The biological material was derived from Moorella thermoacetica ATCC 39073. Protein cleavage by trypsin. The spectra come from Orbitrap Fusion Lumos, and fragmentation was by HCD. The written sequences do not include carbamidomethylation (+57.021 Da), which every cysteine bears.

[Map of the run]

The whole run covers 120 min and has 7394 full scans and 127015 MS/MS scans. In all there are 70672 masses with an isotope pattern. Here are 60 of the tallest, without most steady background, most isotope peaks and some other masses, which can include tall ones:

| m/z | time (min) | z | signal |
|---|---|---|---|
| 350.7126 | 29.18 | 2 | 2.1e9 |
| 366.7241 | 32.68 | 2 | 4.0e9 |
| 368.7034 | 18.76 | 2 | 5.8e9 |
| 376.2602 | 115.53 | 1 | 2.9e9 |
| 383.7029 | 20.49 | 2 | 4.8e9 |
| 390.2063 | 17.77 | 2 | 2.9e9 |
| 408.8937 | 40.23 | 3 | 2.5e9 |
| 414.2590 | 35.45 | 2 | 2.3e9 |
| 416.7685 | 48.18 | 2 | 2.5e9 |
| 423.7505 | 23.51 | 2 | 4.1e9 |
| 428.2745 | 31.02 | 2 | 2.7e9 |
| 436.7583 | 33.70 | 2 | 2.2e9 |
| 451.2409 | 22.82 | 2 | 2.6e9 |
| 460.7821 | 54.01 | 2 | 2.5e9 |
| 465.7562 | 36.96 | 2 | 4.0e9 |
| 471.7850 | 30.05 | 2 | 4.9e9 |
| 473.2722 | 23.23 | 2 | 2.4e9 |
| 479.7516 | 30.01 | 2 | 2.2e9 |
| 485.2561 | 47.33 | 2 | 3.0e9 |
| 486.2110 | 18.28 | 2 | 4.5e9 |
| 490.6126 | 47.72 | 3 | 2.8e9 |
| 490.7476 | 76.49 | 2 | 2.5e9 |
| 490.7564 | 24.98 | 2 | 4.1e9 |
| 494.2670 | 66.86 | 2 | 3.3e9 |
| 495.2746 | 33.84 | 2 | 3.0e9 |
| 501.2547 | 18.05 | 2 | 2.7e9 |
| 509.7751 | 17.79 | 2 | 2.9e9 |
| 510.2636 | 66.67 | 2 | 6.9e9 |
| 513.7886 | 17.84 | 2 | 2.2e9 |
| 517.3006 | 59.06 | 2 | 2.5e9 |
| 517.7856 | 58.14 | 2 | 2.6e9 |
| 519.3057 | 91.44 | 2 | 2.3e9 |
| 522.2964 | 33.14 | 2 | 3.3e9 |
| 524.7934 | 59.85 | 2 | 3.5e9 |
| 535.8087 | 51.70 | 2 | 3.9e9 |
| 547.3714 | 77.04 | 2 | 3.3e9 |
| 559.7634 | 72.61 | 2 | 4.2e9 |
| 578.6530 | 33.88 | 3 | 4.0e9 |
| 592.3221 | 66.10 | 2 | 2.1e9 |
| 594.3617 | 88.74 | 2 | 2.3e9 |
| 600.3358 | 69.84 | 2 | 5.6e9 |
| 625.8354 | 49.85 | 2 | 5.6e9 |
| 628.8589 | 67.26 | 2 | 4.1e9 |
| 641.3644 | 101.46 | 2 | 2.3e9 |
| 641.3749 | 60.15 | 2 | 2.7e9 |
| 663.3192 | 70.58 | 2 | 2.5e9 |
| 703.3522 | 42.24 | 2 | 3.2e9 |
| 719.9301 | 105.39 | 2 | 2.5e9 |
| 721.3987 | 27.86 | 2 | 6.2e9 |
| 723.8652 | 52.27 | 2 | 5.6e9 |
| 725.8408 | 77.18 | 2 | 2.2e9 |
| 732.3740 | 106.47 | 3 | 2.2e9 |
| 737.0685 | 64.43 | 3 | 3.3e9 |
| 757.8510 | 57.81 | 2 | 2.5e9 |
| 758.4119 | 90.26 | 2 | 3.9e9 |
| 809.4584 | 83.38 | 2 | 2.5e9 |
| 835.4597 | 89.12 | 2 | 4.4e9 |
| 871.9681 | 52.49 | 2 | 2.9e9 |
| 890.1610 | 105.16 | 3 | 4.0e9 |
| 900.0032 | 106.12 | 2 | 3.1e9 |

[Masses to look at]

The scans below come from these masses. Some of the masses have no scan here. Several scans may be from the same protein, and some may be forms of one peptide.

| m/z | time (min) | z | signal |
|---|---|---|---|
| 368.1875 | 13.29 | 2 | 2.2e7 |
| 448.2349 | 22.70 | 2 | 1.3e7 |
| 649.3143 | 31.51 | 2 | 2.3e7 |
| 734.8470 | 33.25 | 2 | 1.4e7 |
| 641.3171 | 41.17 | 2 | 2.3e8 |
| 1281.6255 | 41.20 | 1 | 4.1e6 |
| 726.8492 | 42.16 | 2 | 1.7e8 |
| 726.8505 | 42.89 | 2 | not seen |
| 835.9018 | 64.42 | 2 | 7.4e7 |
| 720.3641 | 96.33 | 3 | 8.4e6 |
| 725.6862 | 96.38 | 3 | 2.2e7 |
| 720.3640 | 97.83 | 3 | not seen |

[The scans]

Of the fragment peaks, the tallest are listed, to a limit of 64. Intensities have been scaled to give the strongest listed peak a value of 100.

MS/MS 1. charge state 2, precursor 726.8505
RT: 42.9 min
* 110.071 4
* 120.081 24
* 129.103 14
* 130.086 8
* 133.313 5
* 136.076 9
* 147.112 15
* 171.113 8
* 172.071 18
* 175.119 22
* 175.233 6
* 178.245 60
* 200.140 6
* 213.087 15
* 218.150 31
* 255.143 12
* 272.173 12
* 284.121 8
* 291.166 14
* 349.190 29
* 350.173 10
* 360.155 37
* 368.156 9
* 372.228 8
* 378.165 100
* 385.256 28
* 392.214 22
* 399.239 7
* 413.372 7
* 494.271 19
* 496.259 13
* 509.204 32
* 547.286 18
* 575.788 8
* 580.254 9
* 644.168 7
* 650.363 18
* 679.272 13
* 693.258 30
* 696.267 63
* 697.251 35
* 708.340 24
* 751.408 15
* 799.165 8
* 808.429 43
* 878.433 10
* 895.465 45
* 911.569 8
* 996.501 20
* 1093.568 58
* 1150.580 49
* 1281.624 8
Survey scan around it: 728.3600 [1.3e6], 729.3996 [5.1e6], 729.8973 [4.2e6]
Annotated peaks:
175.119: y1
494.271: y4
650.363: y6
751.408: y7
808.429: y8
895.465: y9
996.501: y10
1093.568: y11
547.286: y11++
1150.580: y12
575.788: y12++
1281.624: y13
172.071: b2
878.433: y9-NH3
120.081: F immonium
Peptide matches:
- GNMGPTSGTGVAFTR: 0.99

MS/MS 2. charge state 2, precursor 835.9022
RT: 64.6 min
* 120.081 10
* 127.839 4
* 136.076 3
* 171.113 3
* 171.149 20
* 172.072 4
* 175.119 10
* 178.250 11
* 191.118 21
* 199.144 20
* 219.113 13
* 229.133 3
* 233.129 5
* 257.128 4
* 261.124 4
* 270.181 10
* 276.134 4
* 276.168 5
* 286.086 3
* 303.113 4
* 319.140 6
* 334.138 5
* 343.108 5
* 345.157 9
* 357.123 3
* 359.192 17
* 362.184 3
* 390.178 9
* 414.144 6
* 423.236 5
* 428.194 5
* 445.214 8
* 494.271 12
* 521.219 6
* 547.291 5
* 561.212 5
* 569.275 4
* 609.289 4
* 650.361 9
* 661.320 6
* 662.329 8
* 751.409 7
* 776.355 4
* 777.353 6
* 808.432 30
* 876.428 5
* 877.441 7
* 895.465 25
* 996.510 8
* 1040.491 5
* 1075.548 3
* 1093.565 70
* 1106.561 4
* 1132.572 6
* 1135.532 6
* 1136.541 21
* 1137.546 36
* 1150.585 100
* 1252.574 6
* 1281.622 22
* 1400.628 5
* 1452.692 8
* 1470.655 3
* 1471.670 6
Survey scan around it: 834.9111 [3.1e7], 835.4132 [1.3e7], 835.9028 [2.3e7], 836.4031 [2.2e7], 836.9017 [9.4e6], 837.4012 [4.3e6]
Compared with scan 1, the neutral mass is about 218.10 Da heavier. The peaks in common include that scan's y7, y8, y9, y10, y11, y11++, y12 and y13. Moved by the same mass: scan 1's b2 to 390.178 (b4 here).
Annotated peaks:
175.119: y1
276.168: y2
423.236: y3
494.271: y4
650.361: y6
751.409: y7
808.432: y8
895.465: y9
996.510: y10
1093.565: y11
547.291: y11++
1150.585: y12
1281.622: y13
1452.692: y15
219.113: b2
276.134: b3
390.178: b4
521.219: b5
1075.548: y11-H2O
1132.572: y12-H2O
561.212: b6-NH3
191.118: a2
362.184: a4
171.113: internal VA
172.072: internal GN
303.113: internal GNM
319.140: internal FGN
120.081: F immonium
Peptide matches:
- AFGNMGPTSGTGVAFTR: 0.99

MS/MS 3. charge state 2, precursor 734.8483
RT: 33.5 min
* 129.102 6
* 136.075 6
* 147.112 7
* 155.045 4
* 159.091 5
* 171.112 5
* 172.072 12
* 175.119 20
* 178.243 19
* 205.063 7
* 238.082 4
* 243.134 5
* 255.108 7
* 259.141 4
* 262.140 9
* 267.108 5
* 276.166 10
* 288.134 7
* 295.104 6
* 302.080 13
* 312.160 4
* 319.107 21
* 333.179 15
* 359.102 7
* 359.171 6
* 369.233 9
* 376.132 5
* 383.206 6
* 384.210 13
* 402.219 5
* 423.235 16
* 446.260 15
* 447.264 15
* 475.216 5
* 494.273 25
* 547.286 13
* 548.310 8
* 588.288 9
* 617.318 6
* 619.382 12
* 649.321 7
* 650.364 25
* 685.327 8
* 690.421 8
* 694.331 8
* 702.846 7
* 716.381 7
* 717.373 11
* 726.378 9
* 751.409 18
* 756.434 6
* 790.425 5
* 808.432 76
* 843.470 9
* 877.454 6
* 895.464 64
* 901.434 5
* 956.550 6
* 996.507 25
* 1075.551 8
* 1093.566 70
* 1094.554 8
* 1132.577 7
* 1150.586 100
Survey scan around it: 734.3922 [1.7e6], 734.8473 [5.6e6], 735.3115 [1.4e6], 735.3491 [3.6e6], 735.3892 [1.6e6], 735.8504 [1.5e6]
Against scan 1, this peptide measures about 16.00 Da heavier. The peaks in common include scan 1's y6, y7, y8, y9, y10, y11, y11++ and y12.
Annotated peaks:
175.119: y1
276.166: y2
423.235: y3
494.273: y4
650.364: y6
751.409: y7
808.432: y8
895.464: y9
996.507: y10
1093.566: y11
547.286: y11++
1150.586: y12
649.321: y13++
172.072: b2
319.107: b3
376.132: b4
259.141: y2-NH3
790.425: y8-H2O
877.454: y9-H2O
1075.551: y11-H2O
1132.577: y12-H2O
617.318: y13-CH4SO++
155.045: b2-NH3
255.108: b3-CH4SO
302.080: b3-NH3
359.102: b4-NH3
702.846: precursor-CH4SO++
171.112: internal VA
205.063: internal M(+15.99)G
Peptide matches:
- GNM(+15.99)GPTSGTGVAFTR: 0.99

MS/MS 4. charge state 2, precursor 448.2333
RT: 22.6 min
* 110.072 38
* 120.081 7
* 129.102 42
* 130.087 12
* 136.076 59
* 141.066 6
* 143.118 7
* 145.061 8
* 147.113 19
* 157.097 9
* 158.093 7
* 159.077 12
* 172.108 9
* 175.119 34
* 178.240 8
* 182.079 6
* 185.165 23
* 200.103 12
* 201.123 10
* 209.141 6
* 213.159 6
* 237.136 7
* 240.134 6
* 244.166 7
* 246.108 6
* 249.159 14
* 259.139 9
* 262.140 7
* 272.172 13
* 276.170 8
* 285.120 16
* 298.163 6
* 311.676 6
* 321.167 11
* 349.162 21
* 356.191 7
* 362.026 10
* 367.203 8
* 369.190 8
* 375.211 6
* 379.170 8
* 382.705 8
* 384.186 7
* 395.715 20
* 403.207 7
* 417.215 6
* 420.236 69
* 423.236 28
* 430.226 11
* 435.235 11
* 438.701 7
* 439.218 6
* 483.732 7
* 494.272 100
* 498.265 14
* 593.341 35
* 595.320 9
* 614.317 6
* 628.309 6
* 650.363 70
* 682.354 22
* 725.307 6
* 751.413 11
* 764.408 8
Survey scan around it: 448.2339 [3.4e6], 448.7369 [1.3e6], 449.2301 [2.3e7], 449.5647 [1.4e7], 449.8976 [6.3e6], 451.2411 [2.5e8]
Against scan 1, this peptide measures about 557.23 Da lighter. The peaks in common include scan 1's y1, y4, y6 and y7. Shifted by that mass: scan 1's y12 to 593.341 (y5 here).
Annotated peaks:
175.119: y1
276.170: y2
423.236: y3
494.272: y4
593.341: y5
650.363: y6
751.413: y7
145.061: b2
246.108: b3
158.093: y1-NH3
259.139: y2-NH3
367.203: y7-H2O++
395.715: y8-H2O++
285.120: b4-H2O
384.186: b5-H2O
120.081: F immonium
Peptide matches:
- SGTGVAFTR: 0.99

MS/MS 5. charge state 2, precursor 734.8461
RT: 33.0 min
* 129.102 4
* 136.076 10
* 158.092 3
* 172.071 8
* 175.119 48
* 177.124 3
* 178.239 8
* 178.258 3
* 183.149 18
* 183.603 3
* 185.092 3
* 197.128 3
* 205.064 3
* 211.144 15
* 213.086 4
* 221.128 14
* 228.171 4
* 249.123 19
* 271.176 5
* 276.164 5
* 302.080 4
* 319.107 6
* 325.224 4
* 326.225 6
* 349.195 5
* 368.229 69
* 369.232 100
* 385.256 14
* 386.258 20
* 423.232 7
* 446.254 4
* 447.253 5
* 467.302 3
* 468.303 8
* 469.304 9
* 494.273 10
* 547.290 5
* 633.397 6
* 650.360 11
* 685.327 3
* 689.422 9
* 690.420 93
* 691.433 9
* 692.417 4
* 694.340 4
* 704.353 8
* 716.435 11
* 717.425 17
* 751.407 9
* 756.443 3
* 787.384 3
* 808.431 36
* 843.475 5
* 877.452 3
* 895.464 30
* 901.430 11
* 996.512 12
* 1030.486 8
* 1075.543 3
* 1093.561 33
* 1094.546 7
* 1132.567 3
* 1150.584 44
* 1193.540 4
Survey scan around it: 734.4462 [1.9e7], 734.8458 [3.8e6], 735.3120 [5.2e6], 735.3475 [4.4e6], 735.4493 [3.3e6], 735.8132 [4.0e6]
The same precursor as scan 3 and at about the same time. Shared peaks include scan 3's y6, y7, y8, y9, y10, y11, y11++ and y12.
Annotated peaks:
175.119: y1
276.164: y2
423.232: y3
494.273: y4
650.360: y6
751.407: y7
808.431: y8
895.464: y9
996.512: y10
1093.561: y11
547.290: y11++
1150.584: y12
172.071: b2
319.107: b3
158.092: y1-NH3
877.452: y9-H2O
1075.543: y11-H2O
1132.567: y12-H2O
302.080: b3-NH3
Peptide matches:
- GNM(+15.99)GPTSGTGVAFTR: 0.99

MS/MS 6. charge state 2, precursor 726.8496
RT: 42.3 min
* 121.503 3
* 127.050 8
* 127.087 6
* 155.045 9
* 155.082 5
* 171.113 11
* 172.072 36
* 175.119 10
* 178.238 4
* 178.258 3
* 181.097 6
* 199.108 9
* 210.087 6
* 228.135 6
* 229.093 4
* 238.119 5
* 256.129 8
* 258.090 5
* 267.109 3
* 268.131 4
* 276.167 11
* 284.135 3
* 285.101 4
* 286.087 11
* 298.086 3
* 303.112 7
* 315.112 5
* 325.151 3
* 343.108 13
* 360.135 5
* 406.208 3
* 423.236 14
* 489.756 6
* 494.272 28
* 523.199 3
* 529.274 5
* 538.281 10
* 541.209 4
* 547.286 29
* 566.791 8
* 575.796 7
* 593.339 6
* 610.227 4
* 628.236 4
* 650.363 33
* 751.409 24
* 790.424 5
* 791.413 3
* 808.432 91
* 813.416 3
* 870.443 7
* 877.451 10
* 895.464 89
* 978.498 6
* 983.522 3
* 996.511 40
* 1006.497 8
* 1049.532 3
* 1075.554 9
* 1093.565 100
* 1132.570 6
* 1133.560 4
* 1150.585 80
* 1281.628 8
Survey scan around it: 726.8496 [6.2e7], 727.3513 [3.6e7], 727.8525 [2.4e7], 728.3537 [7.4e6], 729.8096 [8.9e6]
The same precursor as scan 1. The peaks in common include scan 1's y8, y9, y10, y11, y11++, y12, y12++ and y13.
Annotated peaks:
175.119: y1
276.167: y2
423.236: y3
494.272: y4
593.339: y5
650.363: y6
751.409: y7
808.432: y8
895.464: y9
996.511: y10
1093.565: y11
547.286: y11++
1150.585: y12
575.796: y12++
1281.628: y13
172.072: b2
303.112: b3
360.135: b4
406.208: y3-NH3
790.424: y8-H2O
791.413: y8-NH3
877.451: y9-H2O
978.498: y10-H2O
489.756: y10-H2O++
1075.554: y11-H2O
538.281: y11-H2O++
1132.570: y12-H2O
1133.560: y12-NH3
566.791: y12-H2O++
155.045: b2-NH3
285.101: b3-H2O
286.087: b3-NH3
343.108: b4-NH3
541.209: b6-NH3
628.236: b7-NH3
127.087: internal GP-CO
155.082: internal GP
171.113: internal VA
181.097: internal PT-H2O
199.108: internal PT
228.135: internal GVA
238.119: internal GPT-H2O
256.129: internal GPT
Peptide matches:
- GNMGPTSGTGVAFTR: 0.99

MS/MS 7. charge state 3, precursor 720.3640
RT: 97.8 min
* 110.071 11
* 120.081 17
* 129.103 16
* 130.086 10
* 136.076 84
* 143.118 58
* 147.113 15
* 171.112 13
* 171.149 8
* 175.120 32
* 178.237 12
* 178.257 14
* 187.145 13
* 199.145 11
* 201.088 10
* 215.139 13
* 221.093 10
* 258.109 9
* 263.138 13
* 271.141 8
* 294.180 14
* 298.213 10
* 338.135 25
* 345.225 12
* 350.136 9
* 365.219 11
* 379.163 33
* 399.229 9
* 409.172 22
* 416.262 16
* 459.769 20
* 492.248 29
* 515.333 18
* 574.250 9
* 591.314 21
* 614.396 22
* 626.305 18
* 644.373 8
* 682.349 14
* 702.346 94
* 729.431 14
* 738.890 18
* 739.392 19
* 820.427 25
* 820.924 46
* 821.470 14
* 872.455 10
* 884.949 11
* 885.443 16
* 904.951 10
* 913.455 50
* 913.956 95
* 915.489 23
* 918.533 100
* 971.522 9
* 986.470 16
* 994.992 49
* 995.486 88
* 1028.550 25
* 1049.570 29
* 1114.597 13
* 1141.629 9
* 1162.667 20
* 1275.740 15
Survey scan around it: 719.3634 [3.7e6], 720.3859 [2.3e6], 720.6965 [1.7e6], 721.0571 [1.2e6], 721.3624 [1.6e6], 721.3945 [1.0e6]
Annotated peaks: none made
Peptide matches: no reliable match

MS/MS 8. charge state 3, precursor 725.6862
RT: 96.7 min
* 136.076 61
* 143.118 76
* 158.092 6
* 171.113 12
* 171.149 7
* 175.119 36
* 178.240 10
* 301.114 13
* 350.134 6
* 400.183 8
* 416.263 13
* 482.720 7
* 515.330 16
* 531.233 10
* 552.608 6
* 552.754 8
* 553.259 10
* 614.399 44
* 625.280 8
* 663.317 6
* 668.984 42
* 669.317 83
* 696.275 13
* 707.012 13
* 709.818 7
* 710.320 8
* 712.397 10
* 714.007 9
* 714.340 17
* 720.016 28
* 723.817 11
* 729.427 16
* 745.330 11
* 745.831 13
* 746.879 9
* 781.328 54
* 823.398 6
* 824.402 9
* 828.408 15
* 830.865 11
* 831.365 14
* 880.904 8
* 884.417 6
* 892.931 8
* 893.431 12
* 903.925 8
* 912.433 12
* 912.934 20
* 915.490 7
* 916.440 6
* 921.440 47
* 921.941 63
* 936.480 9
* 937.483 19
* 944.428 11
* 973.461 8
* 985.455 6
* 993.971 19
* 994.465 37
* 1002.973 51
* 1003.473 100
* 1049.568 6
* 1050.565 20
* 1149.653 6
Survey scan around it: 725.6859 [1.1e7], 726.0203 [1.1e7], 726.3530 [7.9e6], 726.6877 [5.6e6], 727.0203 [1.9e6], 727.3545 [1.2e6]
Annotated peaks: none made
Peptide matches: no peptide assigned

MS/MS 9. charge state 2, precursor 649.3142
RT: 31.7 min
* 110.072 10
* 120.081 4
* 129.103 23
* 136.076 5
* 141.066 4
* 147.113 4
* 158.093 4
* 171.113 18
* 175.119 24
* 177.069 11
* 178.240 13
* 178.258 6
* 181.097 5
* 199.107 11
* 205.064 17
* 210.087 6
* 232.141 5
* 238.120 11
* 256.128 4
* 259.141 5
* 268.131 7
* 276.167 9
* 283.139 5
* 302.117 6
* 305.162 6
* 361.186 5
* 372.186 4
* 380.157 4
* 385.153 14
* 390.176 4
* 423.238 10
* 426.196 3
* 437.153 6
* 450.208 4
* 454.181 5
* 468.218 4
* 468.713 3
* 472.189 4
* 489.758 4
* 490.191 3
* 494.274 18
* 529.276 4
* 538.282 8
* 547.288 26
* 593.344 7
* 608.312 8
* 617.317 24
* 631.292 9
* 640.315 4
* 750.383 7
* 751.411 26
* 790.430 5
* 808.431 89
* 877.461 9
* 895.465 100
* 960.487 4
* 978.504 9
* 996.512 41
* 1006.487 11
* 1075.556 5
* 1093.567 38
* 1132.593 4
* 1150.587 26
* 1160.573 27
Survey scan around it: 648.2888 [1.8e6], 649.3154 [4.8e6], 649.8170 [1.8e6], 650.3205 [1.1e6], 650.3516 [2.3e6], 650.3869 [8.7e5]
Compared with scan 5, this peptide measures about 171.06 Da lighter. Shared peaks include scan 5's y4, y7, y8, y9, y10, y11, y11++ and y12.
Annotated peaks:
175.119: y1
276.167: y2
423.238: y3
494.274: y4
593.344: y5
751.411: y7
808.431: y8
895.465: y9
996.512: y10
1093.567: y11
547.288: y11++
1150.587: y12
205.064: b2
302.117: b3
158.093: y1-NH3
259.141: y2-NH3
877.461: y9-H2O
978.504: y10-H2O
489.758: y10-H2O++
1075.556: y11-H2O
538.282: y11-H2O++
141.066: b2-CH4SO
238.120: b3-CH4SO
385.153: b4-H2O
426.196: b5-CH4SO
472.189: b5-H2O
177.069: a2
617.317: precursor-CH4SO++
640.315: precursor-H2O++
171.113: internal VA
181.097: internal PT-H2O
199.107: internal PT
256.128: internal GPT
120.081: F immonium
Peptide matches:
- M(+15.99)GPTSGTGVAFTR: 0.99

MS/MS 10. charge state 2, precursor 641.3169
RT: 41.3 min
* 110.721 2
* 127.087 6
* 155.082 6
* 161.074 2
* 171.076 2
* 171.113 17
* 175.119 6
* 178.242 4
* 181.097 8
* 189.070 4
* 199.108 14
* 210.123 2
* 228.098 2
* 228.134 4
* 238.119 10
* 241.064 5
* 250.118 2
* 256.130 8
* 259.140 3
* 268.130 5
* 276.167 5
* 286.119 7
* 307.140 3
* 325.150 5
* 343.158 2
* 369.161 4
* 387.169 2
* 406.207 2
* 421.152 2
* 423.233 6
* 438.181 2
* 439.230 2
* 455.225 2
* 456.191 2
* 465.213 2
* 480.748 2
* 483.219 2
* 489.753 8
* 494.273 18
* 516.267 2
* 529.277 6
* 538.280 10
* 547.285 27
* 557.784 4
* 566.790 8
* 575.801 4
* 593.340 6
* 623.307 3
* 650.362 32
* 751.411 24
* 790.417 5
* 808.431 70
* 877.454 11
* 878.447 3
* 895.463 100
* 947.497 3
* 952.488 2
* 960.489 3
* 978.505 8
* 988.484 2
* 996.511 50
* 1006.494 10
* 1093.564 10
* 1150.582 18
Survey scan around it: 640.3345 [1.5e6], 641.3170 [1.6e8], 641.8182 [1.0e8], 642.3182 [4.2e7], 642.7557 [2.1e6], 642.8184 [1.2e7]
Relative to scan 9, the neutral mass is about 15.99 Da lighter. Shared peaks include that scan's y5, y7, y8, y9, y10, y11, y11++ and y12. Shifted by that mass: scan 9's b2 to 189.070, b3 to 286.119.
Annotated peaks:
175.119: y1
276.167: y2
423.233: y3
494.273: y4
593.340: y5
650.362: y6
751.411: y7
808.431: y8
895.463: y9
996.511: y10
1093.564: y11
547.285: y11++
1150.582: y12
575.801: y12++
189.070: b2
286.119: b3
387.169: b4
259.140: y2-NH3
406.207: y3-NH3
790.417: y8-H2O
877.454: y9-H2O
439.230: y9-H2O++
978.505: y10-H2O
489.753: y10-H2O++
538.280: y11-H2O++
566.790: y12-H2O++
369.161: b4-H2O
456.191: b5-H2O
161.074: a2
127.087: internal GP-CO
155.082: internal GP
171.113: internal VA
181.097: internal PT-H2O
199.108: internal PT
228.134: internal GVA
238.119: internal GPT-H2O
256.130: internal GPT
Peptide matches:
- MGPTSGTGVAFTR: 0.99

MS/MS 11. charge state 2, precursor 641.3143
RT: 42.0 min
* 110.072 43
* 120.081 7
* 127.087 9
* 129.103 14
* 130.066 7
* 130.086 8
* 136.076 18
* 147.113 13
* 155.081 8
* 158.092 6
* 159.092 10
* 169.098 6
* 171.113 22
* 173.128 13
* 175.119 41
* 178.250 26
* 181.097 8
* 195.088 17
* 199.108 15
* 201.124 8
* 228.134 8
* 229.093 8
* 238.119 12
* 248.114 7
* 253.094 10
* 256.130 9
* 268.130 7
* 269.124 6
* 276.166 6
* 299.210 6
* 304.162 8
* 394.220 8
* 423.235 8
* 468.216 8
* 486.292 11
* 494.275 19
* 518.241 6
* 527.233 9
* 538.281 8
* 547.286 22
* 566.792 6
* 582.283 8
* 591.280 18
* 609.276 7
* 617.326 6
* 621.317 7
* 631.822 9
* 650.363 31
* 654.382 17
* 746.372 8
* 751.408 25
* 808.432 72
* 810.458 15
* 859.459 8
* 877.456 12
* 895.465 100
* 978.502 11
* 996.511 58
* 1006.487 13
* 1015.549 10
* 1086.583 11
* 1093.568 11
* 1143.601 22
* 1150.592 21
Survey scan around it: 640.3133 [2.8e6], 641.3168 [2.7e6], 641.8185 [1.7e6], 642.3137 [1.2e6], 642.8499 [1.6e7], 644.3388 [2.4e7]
The same precursor as scan 10. Recurring here: scan 10's y6, y7, y8, y9, y10, y11, y11++ and y12.
Annotated peaks:
175.119: y1
276.166: y2
423.235: y3
494.275: y4
650.363: y6
751.408: y7
808.432: y8
895.465: y9
996.511: y10
1093.568: y11
547.286: y11++
1150.592: y12
158.092: y1-NH3
877.456: y9-H2O
978.502: y10-H2O
538.281: y11-H2O++
566.792: y12-H2O++
127.087: internal GP-CO
155.081: internal GP
171.113: internal VA
181.097: internal PT-H2O
199.108: internal PT
228.134: internal GVA
238.119: internal GPT-H2O
256.130: internal GPT
120.081: F immonium
Peptide matches:
- MGPTSGTGVAFTR: 0.99

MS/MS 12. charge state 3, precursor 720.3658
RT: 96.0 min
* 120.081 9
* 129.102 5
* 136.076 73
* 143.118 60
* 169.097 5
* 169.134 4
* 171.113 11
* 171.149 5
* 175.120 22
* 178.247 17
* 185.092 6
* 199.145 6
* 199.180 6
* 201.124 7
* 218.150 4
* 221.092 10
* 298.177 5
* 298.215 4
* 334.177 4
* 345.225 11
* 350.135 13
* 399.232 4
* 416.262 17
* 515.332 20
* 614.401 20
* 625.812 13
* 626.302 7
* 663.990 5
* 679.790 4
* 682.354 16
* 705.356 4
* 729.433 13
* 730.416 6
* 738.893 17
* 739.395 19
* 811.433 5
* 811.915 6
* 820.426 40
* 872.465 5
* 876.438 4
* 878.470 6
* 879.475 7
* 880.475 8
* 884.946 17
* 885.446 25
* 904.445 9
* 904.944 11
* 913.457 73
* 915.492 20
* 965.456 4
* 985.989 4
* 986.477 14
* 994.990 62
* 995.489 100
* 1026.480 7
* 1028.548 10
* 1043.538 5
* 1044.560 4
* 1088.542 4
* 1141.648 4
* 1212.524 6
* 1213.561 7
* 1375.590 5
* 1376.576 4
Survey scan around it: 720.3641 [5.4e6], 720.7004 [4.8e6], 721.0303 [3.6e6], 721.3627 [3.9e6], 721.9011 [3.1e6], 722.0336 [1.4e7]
Annotated peaks: none made
Peptide matches: no reliable match

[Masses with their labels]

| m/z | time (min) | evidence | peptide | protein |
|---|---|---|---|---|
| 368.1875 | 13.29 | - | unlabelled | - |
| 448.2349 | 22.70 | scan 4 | SGTGVAFTR | Pyruvate, phosphate dikinase (Q2RKV2) |
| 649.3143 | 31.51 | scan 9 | M(+15.99)GPTSGTGVAFTR | Pyruvate, phosphate dikinase (Q2RKV2) |
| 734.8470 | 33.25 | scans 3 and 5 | GNM(+15.99)GPTSGTGVAFTR | Pyruvate, phosphate dikinase (Q2RKV2) |
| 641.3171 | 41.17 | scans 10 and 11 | MGPTSGTGVAFTR | Pyruvate, phosphate dikinase (Q2RKV2) |
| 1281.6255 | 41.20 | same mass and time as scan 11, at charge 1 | MGPTSGTGVAFTR | Pyruvate, phosphate dikinase (Q2RKV2) |
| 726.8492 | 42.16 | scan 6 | GNMGPTSGTGVAFTR | Pyruvate, phosphate dikinase (Q2RKV2) |
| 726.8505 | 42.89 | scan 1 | GNMGPTSGTGVAFTR | Pyruvate, phosphate dikinase (Q2RKV2) |
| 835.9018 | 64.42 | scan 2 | AFGNMGPTSGTGVAFTR | Pyruvate, phosphate dikinase (Q2RKV2) |
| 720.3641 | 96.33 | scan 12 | unlabelled | - |
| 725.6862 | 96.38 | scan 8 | unlabelled | - |
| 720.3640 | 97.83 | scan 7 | unlabelled | - |

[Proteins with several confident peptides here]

- Scans 1, 2, 3, 4, 5, 6, 9, 10 and 11: 4 peptides of Pyruvate, phosphate dikinase (Moth_0607, Q2RKV2). These scans cover residues 244-260 of its 884 residues.